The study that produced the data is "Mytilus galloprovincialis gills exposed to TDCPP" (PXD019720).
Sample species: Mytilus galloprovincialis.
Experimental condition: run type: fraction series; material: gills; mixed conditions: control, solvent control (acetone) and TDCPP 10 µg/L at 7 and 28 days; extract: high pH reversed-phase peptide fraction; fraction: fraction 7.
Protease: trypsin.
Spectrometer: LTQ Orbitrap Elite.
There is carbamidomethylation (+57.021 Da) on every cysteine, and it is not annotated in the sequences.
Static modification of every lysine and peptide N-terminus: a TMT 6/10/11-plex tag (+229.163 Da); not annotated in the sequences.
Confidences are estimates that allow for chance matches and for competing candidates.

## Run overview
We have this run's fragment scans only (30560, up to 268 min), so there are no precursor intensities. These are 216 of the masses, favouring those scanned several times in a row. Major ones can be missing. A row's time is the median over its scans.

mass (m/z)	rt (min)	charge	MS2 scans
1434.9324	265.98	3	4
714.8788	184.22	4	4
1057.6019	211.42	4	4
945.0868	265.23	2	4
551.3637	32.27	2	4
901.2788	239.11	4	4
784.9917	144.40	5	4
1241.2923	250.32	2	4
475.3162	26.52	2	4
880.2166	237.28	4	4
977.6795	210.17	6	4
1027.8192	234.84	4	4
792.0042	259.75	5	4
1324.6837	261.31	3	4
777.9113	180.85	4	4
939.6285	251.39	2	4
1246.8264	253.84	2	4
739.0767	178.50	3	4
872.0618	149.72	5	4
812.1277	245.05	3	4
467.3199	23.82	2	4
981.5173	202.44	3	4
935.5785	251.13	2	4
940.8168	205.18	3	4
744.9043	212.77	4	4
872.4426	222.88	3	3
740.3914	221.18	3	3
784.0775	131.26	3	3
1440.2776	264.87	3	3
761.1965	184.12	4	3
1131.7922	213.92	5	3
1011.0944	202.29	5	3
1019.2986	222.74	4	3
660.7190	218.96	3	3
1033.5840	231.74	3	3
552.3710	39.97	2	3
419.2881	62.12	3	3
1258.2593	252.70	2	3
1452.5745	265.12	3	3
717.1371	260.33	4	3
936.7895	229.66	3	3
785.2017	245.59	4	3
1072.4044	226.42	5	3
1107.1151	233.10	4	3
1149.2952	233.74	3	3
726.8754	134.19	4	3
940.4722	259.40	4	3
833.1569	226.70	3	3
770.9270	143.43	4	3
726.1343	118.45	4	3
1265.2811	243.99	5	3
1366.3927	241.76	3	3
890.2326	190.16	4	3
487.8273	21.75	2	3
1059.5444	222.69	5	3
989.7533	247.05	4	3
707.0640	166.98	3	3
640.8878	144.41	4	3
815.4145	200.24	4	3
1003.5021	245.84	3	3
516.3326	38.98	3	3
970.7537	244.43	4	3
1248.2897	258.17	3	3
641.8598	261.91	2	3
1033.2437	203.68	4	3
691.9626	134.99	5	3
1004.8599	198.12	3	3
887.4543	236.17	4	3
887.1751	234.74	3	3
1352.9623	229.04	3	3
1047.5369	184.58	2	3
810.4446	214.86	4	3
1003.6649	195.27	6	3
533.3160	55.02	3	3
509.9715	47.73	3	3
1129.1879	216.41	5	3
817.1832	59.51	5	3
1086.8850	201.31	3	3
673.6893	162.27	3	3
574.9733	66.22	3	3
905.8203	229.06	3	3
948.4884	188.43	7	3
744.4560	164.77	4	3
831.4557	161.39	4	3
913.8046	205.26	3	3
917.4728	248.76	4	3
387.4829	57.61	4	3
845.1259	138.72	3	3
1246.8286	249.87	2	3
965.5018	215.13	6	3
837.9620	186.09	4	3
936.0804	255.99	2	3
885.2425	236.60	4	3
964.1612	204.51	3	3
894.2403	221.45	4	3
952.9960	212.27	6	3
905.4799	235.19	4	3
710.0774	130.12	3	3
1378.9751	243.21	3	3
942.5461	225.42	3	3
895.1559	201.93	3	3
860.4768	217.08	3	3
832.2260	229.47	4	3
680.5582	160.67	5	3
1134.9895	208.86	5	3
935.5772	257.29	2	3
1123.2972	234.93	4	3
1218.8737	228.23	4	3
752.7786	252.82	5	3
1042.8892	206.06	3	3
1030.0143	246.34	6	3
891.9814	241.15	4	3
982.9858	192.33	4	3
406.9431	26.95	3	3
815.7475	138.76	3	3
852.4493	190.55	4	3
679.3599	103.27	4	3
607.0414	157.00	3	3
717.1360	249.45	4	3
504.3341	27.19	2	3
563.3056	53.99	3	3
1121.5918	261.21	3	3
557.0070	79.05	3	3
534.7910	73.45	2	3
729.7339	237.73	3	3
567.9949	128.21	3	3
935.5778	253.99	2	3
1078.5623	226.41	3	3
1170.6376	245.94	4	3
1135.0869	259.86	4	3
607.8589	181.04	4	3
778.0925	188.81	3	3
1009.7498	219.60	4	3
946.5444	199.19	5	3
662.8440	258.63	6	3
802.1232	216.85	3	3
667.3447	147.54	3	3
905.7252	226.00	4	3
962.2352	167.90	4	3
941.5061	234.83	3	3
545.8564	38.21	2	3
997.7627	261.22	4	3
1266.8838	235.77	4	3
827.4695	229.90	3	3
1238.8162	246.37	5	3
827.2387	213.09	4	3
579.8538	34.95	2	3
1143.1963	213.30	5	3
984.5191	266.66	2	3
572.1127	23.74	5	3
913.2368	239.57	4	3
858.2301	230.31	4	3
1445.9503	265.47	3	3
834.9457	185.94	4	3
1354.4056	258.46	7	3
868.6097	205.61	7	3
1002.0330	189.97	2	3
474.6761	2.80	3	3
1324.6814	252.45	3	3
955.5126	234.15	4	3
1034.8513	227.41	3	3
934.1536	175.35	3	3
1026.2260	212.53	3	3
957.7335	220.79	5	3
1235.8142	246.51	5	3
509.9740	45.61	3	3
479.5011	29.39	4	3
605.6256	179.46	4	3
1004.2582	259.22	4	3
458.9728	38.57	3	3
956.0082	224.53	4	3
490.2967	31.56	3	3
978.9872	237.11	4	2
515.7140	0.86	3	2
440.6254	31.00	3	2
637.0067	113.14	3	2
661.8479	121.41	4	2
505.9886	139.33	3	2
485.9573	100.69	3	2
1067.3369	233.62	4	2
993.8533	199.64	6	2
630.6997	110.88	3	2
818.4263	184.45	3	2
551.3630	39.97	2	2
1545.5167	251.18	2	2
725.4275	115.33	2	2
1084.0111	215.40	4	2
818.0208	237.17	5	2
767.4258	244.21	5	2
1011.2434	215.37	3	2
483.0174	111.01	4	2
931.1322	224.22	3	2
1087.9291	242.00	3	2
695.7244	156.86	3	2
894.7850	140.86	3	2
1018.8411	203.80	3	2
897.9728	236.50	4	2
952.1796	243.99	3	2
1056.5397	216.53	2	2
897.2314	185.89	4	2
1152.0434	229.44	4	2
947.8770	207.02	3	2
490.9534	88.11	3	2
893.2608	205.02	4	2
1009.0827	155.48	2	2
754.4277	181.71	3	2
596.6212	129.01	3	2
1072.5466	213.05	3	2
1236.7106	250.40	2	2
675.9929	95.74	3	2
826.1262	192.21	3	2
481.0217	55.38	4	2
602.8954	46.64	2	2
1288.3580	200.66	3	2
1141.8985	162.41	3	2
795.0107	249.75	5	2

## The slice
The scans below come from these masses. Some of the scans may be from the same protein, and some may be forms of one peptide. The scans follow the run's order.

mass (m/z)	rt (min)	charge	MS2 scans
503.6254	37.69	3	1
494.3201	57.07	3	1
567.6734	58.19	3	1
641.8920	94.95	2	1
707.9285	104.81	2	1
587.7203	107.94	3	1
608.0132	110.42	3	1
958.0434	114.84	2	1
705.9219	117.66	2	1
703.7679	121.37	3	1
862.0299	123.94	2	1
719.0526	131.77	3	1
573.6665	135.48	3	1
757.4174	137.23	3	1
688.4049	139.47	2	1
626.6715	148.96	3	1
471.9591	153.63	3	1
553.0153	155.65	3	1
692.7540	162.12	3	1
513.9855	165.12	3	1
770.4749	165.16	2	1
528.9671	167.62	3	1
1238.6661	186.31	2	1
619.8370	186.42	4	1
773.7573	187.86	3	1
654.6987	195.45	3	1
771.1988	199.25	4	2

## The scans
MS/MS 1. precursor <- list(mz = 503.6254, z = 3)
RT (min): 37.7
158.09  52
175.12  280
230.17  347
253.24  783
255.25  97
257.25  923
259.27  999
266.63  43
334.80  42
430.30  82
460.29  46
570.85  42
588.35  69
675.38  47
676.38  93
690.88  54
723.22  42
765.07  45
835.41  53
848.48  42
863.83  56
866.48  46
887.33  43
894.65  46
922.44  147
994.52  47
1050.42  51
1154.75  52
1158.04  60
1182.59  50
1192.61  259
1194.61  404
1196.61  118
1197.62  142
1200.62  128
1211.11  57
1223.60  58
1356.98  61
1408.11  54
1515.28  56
Assignment: KSCSGATIAR
Probability: 0.90
Protein: Vitellogenin domain-containing protein (MGAL_10B068583, A0A8B6DJL7)
Annotation: 158.09 is y1-17 | 175.12 is y1 | 230.17 is tag ion | 460.29 is y4 | 588.35 is y6 | 675.38 is y7 | 835.41 is y8 | 922.44 is y9

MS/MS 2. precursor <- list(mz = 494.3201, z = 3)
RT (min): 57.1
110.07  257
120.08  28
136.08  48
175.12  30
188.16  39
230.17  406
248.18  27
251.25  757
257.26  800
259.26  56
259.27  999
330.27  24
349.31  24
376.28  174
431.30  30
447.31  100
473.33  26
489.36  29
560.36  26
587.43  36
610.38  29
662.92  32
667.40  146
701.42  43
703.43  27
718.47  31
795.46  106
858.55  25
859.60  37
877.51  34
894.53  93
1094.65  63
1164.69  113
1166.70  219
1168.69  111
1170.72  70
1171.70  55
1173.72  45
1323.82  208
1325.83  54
Assignment: KVQGYAK
Probability: 0.90
Protein: Dynein heavy chain 1, cytosolic (MGAL_10B092103, A0A8B6BSM2)
Annotation: 136.08 is imm. Y | 230.17 is tag ion | 376.28 is y1 | 447.31 is y2 | 587.43 is b1 | 610.38 is y3 | 667.40 is y4 | 795.46 is y5 | 894.53 is y6

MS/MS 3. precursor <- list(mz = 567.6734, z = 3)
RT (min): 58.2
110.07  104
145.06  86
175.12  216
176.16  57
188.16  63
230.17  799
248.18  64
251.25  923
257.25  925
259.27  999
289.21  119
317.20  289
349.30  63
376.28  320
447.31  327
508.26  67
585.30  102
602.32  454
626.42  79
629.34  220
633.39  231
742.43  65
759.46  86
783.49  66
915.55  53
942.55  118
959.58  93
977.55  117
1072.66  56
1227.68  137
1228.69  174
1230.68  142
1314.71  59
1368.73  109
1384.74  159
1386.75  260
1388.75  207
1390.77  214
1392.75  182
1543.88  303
Assignment: SPSQLKPTTQR
Probability: 0.99
Protein: Microtubule-associated protein RP/EB family member 1 (MGAL_10B003077, A0A8B6D1I6)
Annotation: 175.12 is y1 | 230.17 is tag ion | 289.21 is a1 | 317.20 is b1 | 585.30 is y5-17 | 602.32 is y5 | 629.34 is b4 | 742.43 is b5 | 942.55 is y6-17 | 959.58 is y6 | 1072.66 is y7

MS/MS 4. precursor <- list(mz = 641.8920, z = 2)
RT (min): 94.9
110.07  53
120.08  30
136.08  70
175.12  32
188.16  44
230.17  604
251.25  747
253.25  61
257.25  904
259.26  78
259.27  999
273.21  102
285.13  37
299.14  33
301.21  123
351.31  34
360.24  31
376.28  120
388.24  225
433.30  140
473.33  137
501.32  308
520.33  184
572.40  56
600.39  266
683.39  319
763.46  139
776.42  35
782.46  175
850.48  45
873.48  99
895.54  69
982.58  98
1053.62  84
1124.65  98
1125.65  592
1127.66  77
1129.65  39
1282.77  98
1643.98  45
Assignment: ASLVYSGK
Probability: 0.99
Protein: Trans-1,2-dihydrobenzene-1,2-diol dehydrogenase (MGAL_10B091397, A0A8B6GTY8)
Annotation: 136.08 is imm. Y | 230.17 is tag ion | 273.21 is a1 | 301.21 is b1 | 360.24 is a2 | 376.28 is y1 | 388.24 is b2 | 433.30 is y2 | 473.33 is a3 | 501.32 is b3 | 520.33 is y3 | 572.40 is a4 | 600.39 is b4 | 683.39 is y4 | 763.46 is b5 | 782.46 is y5 | 850.48 is b6 | 895.54 is y6 | 982.58 is y7 | 1282.77 is precursor

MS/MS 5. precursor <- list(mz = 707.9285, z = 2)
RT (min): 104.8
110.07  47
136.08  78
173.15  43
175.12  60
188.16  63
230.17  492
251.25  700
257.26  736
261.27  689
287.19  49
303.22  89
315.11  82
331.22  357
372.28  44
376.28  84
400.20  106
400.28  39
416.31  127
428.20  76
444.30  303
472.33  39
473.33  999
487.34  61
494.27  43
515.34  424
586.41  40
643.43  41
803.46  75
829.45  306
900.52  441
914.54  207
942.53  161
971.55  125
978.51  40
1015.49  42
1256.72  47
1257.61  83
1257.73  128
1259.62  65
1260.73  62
Assignment: TIAPCGIPK
Probability: 0.99
Protein: DOMON domain-containing protein (MGAL_10B072194, A0A8B6E7W6)
Annotation: 230.17 is tag ion | 303.22 is a1 | 315.11 is int PCG | 331.22 is b1 | 376.28 is y1 | 416.31 is a2 | 428.20 is int PCGI | 444.30 is b2 | 473.33 is y2 | 487.34 is a3 | 515.34 is b3 | 586.41 is y3 | 643.43 is y4 | 803.46 is y5 | 829.45 is b6 | 900.52 is y6 | 914.54 is a7 | 942.53 is b7 | 971.55 is y7

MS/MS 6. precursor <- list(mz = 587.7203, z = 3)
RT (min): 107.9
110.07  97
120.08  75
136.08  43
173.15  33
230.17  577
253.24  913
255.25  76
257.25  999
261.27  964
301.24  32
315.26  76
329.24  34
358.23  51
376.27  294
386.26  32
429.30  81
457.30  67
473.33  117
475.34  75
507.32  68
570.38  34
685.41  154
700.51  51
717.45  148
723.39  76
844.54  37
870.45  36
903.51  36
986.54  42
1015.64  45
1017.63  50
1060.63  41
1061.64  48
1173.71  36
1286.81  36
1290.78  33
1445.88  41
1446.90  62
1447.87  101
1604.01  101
Assignment: LKGESSILVK
Probability: 0.90
Protein: Vitellogenin domain-containing protein (MGAL_10B068583, A0A8B6DJL7)
Annotation: 230.17 is tag ion | 315.26 is a1 | 376.27 is y1 | 386.26 is y5-17^2 | 475.34 is y2 | 700.51 is b2 | 1061.64 is y8 | 1173.71 is b7 | 1286.81 is b8

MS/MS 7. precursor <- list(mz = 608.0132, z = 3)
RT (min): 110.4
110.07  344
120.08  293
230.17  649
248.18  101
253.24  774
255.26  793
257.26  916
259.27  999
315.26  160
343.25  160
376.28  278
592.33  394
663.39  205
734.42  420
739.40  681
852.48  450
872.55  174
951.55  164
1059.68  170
Assignment: SQFFIVHAGTEK
Probability: 0.99
Protein: Vitellogenin domain-containing protein (MGAL_10B068583, A0A8B6DJL7)
Annotation: 120.08 is imm. F | 230.17 is tag ion | 376.28 is y1 | 592.33 is b3 | 663.39 is y4 | 734.42 is y5 | 739.40 is b4 | 852.48 is b5 | 951.55 is b6

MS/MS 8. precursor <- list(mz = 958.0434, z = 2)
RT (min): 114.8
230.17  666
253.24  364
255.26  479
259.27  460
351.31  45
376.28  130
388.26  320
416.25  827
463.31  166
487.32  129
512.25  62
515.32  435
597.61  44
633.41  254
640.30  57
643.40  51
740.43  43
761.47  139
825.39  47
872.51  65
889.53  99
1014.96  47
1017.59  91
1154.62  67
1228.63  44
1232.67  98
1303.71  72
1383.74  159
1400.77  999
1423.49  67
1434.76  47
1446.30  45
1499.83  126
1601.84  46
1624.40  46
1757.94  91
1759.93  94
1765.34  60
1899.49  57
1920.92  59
Assignment: WVPAGSAQQQGLSK
Probability: 0.99
Protein: Enabled (MGAL_10B029525, A0A8B6FUH7)
Annotation: 230.17 is tag ion | 376.28 is y1 | 388.26 is a1 | 416.25 is b1 | 463.31 is y2 | 487.32 is a2 | 512.25 is int PAGSAQ | 515.32 is b2 | 633.41 is y4 | 740.43 is b5 | 761.47 is y5 | 872.51 is y6-17 | 889.53 is y6 | 1017.59 is y7 | 1154.62 is b9 | 1232.67 is y10 | 1303.71 is y11 | 1383.74 is y12-17 | 1400.77 is y12 | 1434.76 is b12-18 | 1499.83 is y13

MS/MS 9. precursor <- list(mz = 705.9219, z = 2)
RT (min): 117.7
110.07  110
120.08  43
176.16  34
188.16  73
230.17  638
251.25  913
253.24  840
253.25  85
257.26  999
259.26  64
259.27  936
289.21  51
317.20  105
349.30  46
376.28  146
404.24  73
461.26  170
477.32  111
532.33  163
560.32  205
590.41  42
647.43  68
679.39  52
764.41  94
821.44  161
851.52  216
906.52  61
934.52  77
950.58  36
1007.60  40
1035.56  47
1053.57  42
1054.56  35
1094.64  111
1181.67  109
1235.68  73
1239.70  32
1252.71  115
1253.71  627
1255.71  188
Assignment: SSGVFGGLTK
Probability: 0.99
Protein: Receptor-interacting serine/threonine-protein kinase 1 (MGAL_10B040088, A0A8B6D6Q9)
Annotation: 120.08 is imm. F | 230.17 is tag ion | 289.21 is a1 | 317.20 is b1 | 376.28 is y1 | 404.24 is b2 | 461.26 is b3 | 477.32 is y2 | 532.33 is a4 | 560.32 is b4 | 590.41 is y3 | 647.43 is y4 | 764.41 is b6 | 821.44 is b7 | 851.52 is y6 | 906.52 is a8 | 934.52 is b8 | 950.58 is y7 | 1007.60 is y8 | 1035.56 is b9 | 1094.64 is y9

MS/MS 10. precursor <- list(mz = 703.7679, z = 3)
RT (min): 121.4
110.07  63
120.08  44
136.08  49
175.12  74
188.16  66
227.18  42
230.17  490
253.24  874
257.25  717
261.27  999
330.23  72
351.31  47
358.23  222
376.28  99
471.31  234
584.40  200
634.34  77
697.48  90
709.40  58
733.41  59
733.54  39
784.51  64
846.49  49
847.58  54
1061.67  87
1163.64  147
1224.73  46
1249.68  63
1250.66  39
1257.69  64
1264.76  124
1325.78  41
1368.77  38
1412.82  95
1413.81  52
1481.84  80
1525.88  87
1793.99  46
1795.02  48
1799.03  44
Assignment: QLIISTYDVNKK
Probability: 0.99
Protein: Prostaglandin reductase 1 (MGAL_10B012556, A0A8B6D491)
Annotation: 136.08 is imm. Y | 230.17 is tag ion | 330.23 is a1 | 358.23 is b1 | 376.28 is y1 | 471.31 is b2 | 584.40 is b3 | 697.48 is b4 | 733.54 is y2 | 784.51 is b5 | 847.58 is y3 | 1061.67 is y5 | 1163.64 is b8 | 1224.73 is y6 | 1325.78 is y7 | 1412.82 is y8 | 1525.88 is y9

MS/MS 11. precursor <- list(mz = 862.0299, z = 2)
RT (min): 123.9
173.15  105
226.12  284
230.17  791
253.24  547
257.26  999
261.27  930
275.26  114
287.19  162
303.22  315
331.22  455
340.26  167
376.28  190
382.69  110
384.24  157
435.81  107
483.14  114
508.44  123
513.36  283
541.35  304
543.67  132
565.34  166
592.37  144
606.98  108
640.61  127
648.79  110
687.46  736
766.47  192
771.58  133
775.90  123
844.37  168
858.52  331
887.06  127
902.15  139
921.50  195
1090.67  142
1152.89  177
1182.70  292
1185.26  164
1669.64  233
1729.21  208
Assignment: TPLPQVGNPTLK
Probability: 0.99
Protein: Vitellogenin domain-containing protein (MGAL_10B068583, A0A8B6DJL7)
Annotation: 230.17 is tag ion | 303.22 is a1 | 331.22 is b1 | 376.28 is y1 | 513.36 is a3 | 541.35 is b3 | 687.46 is y4 | 766.47 is b5 | 858.52 is y6 | 1182.70 is y9

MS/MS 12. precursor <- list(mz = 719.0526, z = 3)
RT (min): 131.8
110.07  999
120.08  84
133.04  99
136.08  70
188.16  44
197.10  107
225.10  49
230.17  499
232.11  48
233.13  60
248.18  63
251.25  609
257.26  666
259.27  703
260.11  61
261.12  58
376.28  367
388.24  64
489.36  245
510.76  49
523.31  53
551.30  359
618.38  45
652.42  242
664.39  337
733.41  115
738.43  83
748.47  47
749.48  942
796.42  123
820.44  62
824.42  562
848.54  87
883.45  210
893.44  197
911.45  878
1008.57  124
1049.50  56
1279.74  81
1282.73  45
Assignment: GTYLCSHVCVPYLK
Probability: 0.99
Protein: Hydroxysteroid dehydrogenase-like protein 2 (MGAL_10B011465, A0A8B6BVE0)
Annotation: 110.07 is imm. H | 133.04 is imm. C(cam) | 136.08 is imm. Y | 197.10 is int SH-28 | 225.10 is int SH | 230.17 is tag ion | 232.11 is int VC-28 | 233.13 is int PY-28 | 260.11 is int VC | 261.12 is int PY | 376.28 is y1 | 388.24 is b2 | 489.36 is y2 | 523.31 is a3 | 551.30 is b3 | 652.42 is y3 | 664.39 is b4 | 749.48 is y4 | 796.42 is a5 | 824.42 is b5 | 848.54 is y5 | 883.45 is a6 | 893.44 is b6-18 | 911.45 is b6 | 1008.57 is y6

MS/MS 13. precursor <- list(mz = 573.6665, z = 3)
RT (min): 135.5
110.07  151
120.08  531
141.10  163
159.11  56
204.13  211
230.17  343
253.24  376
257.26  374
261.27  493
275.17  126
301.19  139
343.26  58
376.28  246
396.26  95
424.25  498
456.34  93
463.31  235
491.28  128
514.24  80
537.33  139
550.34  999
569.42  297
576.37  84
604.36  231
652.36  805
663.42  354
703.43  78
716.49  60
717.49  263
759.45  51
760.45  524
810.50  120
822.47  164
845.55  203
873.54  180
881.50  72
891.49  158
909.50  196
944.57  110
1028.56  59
Assignment: GHLDIGSFISSK
Probability: 0.99
Protein: Thioredoxin-like protein 1 (MGAL_10B070038, A0A8B6BNP8)
Annotation: 110.07 is imm. H | 120.08 is imm. F | 230.17 is tag ion | 376.28 is y1 | 396.26 is a2 | 424.25 is b2 | 463.31 is y2 | 537.33 is b3 | 550.34 is y3 | 652.36 is b4 | 663.42 is y4 | 810.50 is y5 | 822.47 is b6 | 881.50 is a7 | 891.49 is b7-18 | 909.50 is b7

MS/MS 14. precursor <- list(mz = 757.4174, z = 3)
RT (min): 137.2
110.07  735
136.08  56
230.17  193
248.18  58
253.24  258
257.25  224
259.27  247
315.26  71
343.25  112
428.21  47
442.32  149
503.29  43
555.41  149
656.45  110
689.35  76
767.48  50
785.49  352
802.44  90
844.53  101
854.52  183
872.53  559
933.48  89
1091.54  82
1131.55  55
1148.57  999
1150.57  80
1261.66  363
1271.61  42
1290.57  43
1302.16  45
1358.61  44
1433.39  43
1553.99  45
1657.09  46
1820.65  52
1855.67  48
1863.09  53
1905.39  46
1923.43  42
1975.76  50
Assignment: IVLTESHIGGTMIGEQISR
Probability: 0.99
Protein: Prostaglandin reductase 1 (MGAL_10B012556, A0A8B6D491)
Annotation: 110.07 is imm. H | 230.17 is tag ion | 315.26 is a1 | 343.25 is b1 | 428.21 is int IGEQ | 442.32 is b2 | 503.29 is y4 | 555.41 is b3 | 656.45 is b4 | 689.35 is y6 | 767.48 is b5-18 | 785.49 is b5 | 802.44 is y7 | 844.53 is a6 | 854.52 is b6-18 | 872.53 is b6 | 933.48 is y8 | 1091.54 is y10 | 1131.55 is y11-17 | 1148.57 is y11 | 1261.66 is y12

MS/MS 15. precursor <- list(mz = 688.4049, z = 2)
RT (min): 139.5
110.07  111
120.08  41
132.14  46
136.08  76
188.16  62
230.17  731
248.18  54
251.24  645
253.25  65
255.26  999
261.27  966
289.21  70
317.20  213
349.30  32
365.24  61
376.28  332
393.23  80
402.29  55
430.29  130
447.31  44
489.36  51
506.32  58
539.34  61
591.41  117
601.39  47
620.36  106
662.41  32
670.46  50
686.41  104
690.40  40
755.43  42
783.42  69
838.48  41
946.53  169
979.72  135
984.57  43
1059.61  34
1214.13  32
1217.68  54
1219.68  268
Assignment: SLPYFYK
Probability: 0.98
Protein: Conodipine-M alpha chain (MGAL_10B035278, A0A8B6CSG1)
Annotation: 120.08 is imm. F | 136.08 is imm. Y | 230.17 is tag ion | 289.21 is a1 | 317.20 is b1 | 376.28 is y1 | 402.29 is a2 | 430.29 is b2 | 539.34 is y2 | 662.41 is a4 | 686.41 is y3 | 690.40 is b4 | 946.53 is y5 | 1059.61 is y6

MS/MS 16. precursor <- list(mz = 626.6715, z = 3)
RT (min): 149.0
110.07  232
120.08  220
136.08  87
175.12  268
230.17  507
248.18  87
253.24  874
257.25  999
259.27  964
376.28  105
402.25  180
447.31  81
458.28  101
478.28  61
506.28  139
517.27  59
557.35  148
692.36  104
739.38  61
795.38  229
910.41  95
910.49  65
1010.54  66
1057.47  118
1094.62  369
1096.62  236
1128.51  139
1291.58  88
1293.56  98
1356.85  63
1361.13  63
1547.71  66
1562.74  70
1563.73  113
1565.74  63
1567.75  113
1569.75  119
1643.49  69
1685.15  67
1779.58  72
Assignment: KYAFDFMDNIR
Probability: 0.99
Protein: DOMON domain-containing protein (MGAL_10B072194, A0A8B6E7W6)
Annotation: 120.08 is imm. F | 136.08 is imm. Y | 175.12 is y1 | 230.17 is tag ion | 402.25 is y3 | 517.27 is y4 | 795.38 is y6 | 910.41 is y7 | 1057.47 is y8 | 1128.51 is y9 | 1291.58 is y10

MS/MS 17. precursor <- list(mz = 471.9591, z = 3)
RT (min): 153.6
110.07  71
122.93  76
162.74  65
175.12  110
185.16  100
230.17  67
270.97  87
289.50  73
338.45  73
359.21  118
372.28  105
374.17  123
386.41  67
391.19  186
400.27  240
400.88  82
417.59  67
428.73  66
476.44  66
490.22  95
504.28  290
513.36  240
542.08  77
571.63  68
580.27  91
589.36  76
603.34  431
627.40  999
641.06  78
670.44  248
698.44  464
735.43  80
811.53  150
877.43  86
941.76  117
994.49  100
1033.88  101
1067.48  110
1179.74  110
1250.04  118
Assignment: GLLNAIVISER
Probability: 0.99
Protein: Ornithine aminotransferase (MGAL_10B065576, A0A8B6GMH2)
Annotation: 175.12 is y1 | 230.17 is tag ion | 372.28 is a2 | 374.17 is y3-17 | 391.19 is y3 | 400.27 is b2 | 504.28 is y4 | 513.36 is b3 | 603.34 is y5 | 627.40 is b4 | 670.44 is a5 | 698.44 is b5 | 811.53 is b6

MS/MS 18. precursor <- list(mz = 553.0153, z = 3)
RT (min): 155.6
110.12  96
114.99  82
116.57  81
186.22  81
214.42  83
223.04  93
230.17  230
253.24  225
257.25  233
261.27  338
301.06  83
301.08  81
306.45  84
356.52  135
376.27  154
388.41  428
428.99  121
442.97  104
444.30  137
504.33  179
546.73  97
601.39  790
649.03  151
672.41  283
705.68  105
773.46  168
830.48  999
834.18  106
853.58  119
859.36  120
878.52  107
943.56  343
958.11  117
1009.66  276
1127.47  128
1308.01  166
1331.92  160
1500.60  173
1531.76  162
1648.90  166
Assignment: TLIDTGLLPQK
Probability: 0.99
Protein: Receptor-interacting serine/threonine-protein kinase 1 (MGAL_10B040088, A0A8B6D6Q9)
Annotation: 230.17 is tag ion | 376.27 is y1 | 444.30 is b2 | 504.33 is y2 | 601.39 is y3 | 672.41 is b4 | 773.46 is b5 | 830.48 is b6 | 943.56 is b7

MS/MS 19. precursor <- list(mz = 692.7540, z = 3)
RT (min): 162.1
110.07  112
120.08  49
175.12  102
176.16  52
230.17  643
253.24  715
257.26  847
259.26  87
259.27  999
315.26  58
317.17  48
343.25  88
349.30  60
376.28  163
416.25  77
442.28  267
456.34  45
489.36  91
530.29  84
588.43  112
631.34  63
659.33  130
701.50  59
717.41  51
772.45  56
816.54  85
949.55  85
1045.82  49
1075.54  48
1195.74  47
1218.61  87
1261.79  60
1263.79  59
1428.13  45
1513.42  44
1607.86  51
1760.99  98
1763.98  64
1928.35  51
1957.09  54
Assignment: WNEPFKDLVIK
Probability: 0.99
Protein: E3 UFM1-protein ligase 1-like N-terminal domain-containing protein (MGAL_10B083508, A0A8B6DA50)
Annotation: 120.08 is imm. F | 230.17 is tag ion | 376.28 is y1 | 416.25 is b1 | 489.36 is y2 | 530.29 is b2 | 588.43 is y3 | 631.34 is a3 | 659.33 is b3 | 816.54 is y5

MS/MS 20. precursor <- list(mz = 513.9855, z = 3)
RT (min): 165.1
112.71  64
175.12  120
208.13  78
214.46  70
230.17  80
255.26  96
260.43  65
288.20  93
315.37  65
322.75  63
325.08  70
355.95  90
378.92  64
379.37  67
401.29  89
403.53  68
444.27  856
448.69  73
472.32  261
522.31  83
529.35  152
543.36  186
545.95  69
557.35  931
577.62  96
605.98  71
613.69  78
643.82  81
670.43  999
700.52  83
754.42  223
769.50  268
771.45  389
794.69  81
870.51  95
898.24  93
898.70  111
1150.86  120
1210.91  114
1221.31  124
Assignment: VDLLVNNAAIIR
Probability: 0.99
Protein: L-xylulose reductase (MGAL_10B008773, A0A8B6BZB0)
Annotation: 175.12 is y1 | 230.17 is tag ion | 288.20 is y2 | 401.29 is y3 | 444.27 is b2 | 472.32 is y4 | 529.35 is a3 | 543.36 is y5 | 557.35 is b3 | 670.43 is b4 | 754.42 is y7-17 | 769.50 is b5 | 771.45 is y7 | 870.51 is y8

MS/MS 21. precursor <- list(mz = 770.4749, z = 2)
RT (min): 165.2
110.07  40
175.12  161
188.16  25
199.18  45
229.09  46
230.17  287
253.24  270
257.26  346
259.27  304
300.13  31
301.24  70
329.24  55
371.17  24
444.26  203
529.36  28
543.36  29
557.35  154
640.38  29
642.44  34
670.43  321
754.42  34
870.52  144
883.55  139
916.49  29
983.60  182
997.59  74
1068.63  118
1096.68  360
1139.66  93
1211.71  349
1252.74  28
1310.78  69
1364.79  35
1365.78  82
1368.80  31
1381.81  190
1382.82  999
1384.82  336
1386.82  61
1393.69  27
Same neutral mass as scan 20, in a different charge state and at about the same time. Recurring here: that scan's b2, b3, b4, y1, y5 and y8.
Assignment: VDLLVNNAAIIR
Probability: 0.99
Protein: L-xylulose reductase (MGAL_10B008773, A0A8B6BZB0)
Annotation: 175.12 is y1 | 229.09 is int NN | 230.17 is tag ion | 300.13 is int NNA | 301.24 is a1 | 329.24 is b1 | 371.17 is int NNAA | 444.26 is b2 | 529.36 is a3 | 543.36 is y5 | 557.35 is b3 | 640.38 is y6-17 | 642.44 is a4 | 670.43 is b4 | 754.42 is y7-17 | 870.52 is y8 | 883.55 is b6 | 983.60 is y9 | 997.59 is b7 | 1068.63 is b8 | 1096.68 is y10 | 1139.66 is b9 | 1211.71 is y11 | 1252.74 is b10

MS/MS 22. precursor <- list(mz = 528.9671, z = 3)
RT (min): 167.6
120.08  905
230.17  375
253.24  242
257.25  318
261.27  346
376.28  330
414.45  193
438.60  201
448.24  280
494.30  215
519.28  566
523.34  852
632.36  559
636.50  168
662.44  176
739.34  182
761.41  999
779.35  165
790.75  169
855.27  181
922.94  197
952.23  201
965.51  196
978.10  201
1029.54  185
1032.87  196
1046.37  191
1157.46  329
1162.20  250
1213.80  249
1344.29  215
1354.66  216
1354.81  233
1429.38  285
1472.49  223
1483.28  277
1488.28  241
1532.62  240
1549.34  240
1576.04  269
Assignment: SMALEFGPFK
Probability: 0.99
Protein: L-xylulose reductase (MGAL_10B008773, A0A8B6BZB0)
Annotation: 120.08 is imm. F | 230.17 is tag ion | 376.28 is y1 | 448.24 is b2 | 519.28 is b3 | 523.34 is y2 | 632.36 is b4 | 761.41 is b5

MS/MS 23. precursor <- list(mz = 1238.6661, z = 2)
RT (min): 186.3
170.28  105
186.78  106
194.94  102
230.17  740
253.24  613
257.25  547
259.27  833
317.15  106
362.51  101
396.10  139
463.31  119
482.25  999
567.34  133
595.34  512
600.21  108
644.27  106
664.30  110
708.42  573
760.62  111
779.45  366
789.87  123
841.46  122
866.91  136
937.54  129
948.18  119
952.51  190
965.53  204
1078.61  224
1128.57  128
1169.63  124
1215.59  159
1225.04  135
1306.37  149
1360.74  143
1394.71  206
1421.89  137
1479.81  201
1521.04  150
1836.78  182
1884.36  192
Assignment: HDILAWLNDSIQTNYSK
Probability: 0.99
Protein: Microtubule-associated protein RP/EB family member 1 (MGAL_10B003077, A0A8B6D1I6)
Annotation: 230.17 is tag ion | 463.31 is y2 | 482.25 is b2 | 567.34 is a3 | 595.34 is b3 | 708.42 is b4 | 779.45 is b5 | 841.46 is y5 | 937.54 is a6 | 952.51 is y6-17 | 965.53 is b6 | 1078.61 is b7 | 1169.63 is y8 | 1394.71 is b10

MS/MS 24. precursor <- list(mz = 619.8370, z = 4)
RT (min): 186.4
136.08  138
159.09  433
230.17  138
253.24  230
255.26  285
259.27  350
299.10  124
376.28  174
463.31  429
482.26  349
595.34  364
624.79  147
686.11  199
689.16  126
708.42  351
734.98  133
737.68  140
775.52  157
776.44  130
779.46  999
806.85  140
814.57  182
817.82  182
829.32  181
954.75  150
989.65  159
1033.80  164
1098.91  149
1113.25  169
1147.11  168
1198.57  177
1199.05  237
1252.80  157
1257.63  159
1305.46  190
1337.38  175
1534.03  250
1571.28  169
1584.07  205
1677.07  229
Same neutral mass as scan 23, in a different charge state and at about the same time. Shared peaks include scan 23's b2, b3, b4, b5 and y2.
Assignment: HDILAWLNDSIQTNYSK
Probability: 0.90
Protein: Microtubule-associated protein RP/EB family member 1 (MGAL_10B003077, A0A8B6D1I6)
Annotation: 136.08 is imm. Y | 159.09 is imm. W | 230.17 is tag ion | 376.28 is y1 | 463.31 is y2 | 482.26 is b2 | 595.34 is b3 | 708.42 is b4 | 779.46 is b5

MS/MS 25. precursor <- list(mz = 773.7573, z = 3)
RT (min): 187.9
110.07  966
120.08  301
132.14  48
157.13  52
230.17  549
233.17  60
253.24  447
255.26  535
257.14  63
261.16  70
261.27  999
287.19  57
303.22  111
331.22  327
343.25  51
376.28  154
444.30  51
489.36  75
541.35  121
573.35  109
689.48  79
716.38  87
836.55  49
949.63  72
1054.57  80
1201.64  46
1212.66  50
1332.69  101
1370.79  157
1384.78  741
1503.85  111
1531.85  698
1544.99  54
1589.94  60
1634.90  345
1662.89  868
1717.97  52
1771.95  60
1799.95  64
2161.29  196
Assignment: TPLQNKEDFMHFLAIG
Probability: 0.90
Protein: 2-hydroxyacyl-CoA lyase 2 (AM593_06603, A0A3L5TSE4)
Annotation: 110.07 is imm. H | 120.08 is imm. F | 230.17 is tag ion | 233.17 is int FL-28 | 261.16 is int FL | 303.22 is a1 | 331.22 is b1 | 541.35 is b3 | 716.38 is int NKED | 1384.78 is b8 | 1503.85 is a9 | 1531.85 is b9 | 1634.90 is a10 | 1662.89 is b10 | 1771.95 is a11 | 1799.95 is b11

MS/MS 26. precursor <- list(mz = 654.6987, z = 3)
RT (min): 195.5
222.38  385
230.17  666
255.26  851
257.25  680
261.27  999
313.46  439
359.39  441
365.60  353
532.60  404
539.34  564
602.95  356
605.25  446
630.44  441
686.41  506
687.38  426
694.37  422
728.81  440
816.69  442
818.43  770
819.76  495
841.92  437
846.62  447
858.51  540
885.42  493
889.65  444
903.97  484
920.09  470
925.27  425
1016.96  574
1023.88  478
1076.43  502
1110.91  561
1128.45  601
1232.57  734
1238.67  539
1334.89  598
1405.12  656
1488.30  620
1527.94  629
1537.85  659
Assignment: EGISAMPTFIFYK
Probability: 0.90
Protein: Thioredoxin-like protein 1 (MGAL_10B070038, A0A8B6BNP8)
Annotation: 230.17 is tag ion | 539.34 is y2 | 686.41 is y3 | 687.38 is b5 | 818.43 is b6

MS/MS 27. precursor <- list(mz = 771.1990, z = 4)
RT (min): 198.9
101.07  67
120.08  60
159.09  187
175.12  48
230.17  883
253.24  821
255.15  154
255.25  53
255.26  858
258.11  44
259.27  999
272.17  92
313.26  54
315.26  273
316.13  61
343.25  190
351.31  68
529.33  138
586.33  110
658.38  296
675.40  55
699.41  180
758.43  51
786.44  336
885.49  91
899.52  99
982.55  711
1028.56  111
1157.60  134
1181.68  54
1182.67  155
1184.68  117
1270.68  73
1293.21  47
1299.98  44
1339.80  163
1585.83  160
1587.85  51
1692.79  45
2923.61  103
Assignment: IWEQIEELKDKPWLSVQPR
Probability: 0.99
Protein: Dynein heavy chain 1, cytosolic (MGAL_10B092103, A0A8B6BSM2)
Annotation: 101.07 is imm. Q | 159.09 is imm. W | 175.12 is y1 | 230.17 is tag ion | 255.15 is y2-17 | 258.11 is int EQ | 272.17 is y2 | 315.26 is a1 | 316.13 is int WE | 343.25 is b1 | 529.33 is b2 | 586.33 is y5 | 658.38 is b3 | 699.41 is y6 | 786.44 is b4 | 885.49 is y7 | 899.52 is b5 | 982.55 is y8 | 1028.56 is b6 | 1157.60 is b7 | 1270.68 is b8 | 1339.80 is y9

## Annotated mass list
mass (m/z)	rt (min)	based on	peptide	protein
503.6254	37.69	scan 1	KSCSGATIAR	Vitellogenin domain-containing protein (A0A8B6DJL7)
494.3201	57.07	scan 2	KVQGYAK	Dynein heavy chain 1, cytosolic (A0A8B6BSM2)
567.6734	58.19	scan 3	SPSQLKPTTQR	Microtubule-associated protein RP/EB family member 1 (A0A8B6D1I6)
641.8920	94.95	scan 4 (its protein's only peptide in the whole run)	ASLVYSGK	Trans-1,2-dihydrobenzene-1,2-diol dehydrogenase (A0A8B6GTY8) (rests on one peptide)
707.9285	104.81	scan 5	TIAPCGIPK	DOMON domain-containing protein (A0A8B6E7W6)
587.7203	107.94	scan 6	LKGESSILVK	Vitellogenin domain-containing protein (A0A8B6DJL7)
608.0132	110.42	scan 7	SQFFIVHAGTEK	Vitellogenin domain-containing protein (A0A8B6DJL7)
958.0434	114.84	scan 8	WVPAGSAQQQGLSK	Enabled (A0A8B6FUH7)
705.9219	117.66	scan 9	SSGVFGGLTK	Receptor-interacting serine/threonine-protein kinase 1 (A0A8B6D6Q9)
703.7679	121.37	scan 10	QLIISTYDVNKK	Prostaglandin reductase 1 (A0A8B6D491)
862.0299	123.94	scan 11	TPLPQVGNPTLK	Vitellogenin domain-containing protein (A0A8B6DJL7)
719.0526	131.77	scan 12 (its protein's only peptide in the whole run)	GTYLCSHVCVPYLK	Hydroxysteroid dehydrogenase-like protein 2 (A0A8B6BVE0) (rests on one peptide)
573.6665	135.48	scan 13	GHLDIGSFISSK	Thioredoxin-like protein 1 (A0A8B6BNP8)
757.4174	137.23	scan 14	IVLTESHIGGTMIGEQISR	Prostaglandin reductase 1 (A0A8B6D491)
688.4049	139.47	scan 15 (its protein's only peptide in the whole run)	SLPYFYK	Conodipine-M alpha chain (A0A8B6CSG1) (rests on one peptide)
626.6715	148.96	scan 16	KYAFDFMDNIR	DOMON domain-containing protein (A0A8B6E7W6)
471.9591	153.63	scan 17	GLLNAIVISER	Ornithine aminotransferase (A0A8B6GMH2)
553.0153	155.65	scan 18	TLIDTGLLPQK	Receptor-interacting serine/threonine-protein kinase 1 (A0A8B6D6Q9)
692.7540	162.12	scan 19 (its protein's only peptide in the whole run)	WNEPFKDLVIK	E3 UFM1-protein ligase 1-like N-terminal domain-containing protein (A0A8B6DA50) (rests on one peptide)
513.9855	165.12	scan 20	VDLLVNNAAIIR	L-xylulose reductase (A0A8B6BZB0)
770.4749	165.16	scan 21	VDLLVNNAAIIR	L-xylulose reductase (A0A8B6BZB0)
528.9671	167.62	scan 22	SMALEFGPFK	L-xylulose reductase (A0A8B6BZB0)
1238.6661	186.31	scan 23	HDILAWLNDSIQTNYSK	Microtubule-associated protein RP/EB family member 1 (A0A8B6D1I6)
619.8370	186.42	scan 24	HDILAWLNDSIQTNYSK	Microtubule-associated protein RP/EB family member 1 (A0A8B6D1I6)
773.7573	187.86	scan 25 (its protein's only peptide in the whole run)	TPLQNKEDFMHFLAIG	2-hydroxyacyl-CoA lyase 2 (A0A3L5TSE4) (rests on one peptide)
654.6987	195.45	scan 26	EGISAMPTFIFYK	Thioredoxin-like protein 1 (A0A8B6BNP8)
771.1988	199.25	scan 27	IWEQIEELKDKPWLSVQPR	Dynein heavy chain 1, cytosolic (A0A8B6BSM2)

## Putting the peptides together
- Scans 1, 6, 7 and 11: 4 peptides of Vitellogenin domain-containing protein (MGAL_10B068583, A0A8B6DJL7). These scans cover residues 777-788, 801-810, 1085-1094 and 1582-1593 of its 2009 residues.
- Scans 2 and 27: 2 peptides of Dynein heavy chain 1, cytosolic (MGAL_10B092103, A0A8B6BSM2). These scans cover residues 1228-1246 and 1278-1284 of its 2033 residues.
- Scans 3, 23 and 24: 2 peptides of Microtubule-associated protein RP/EB family member 1 (MGAL_10B003077, A0A8B6D1I6). These scans cover residues 18-34 and 167-177 of its 270 residues.
- Scans 5 and 16: 2 peptides of DOMON domain-containing protein (MGAL_10B072194, A0A8B6E7W6). These scans cover residues 30-49 of its 1277 residues.
- Scans 9 and 18: 2 peptides of Receptor-interacting serine/threonine-protein kinase 1 (MGAL_10B040088, A0A8B6D6Q9). These scans cover residues 46-56 and 905-914 of its 1051 residues.
- Scans 10 and 14: 2 peptides of Prostaglandin reductase 1 (MGAL_10B012556, A0A8B6D491). These scans cover residues 52-70 and 270-281 of its 336 residues.
- Scans 13 and 26: 2 peptides of Thioredoxin-like protein 1 (MGAL_10B070038, A0A8B6BNP8). These scans cover residues 70-82 and 121-132 of its 287 residues.
- Scans 20, 21 and 22: 2 peptides of L-xylulose reductase (MGAL_10B008773, A0A8B6BZB0). These scans cover residues 55-66 and 140-149 of its 194 residues.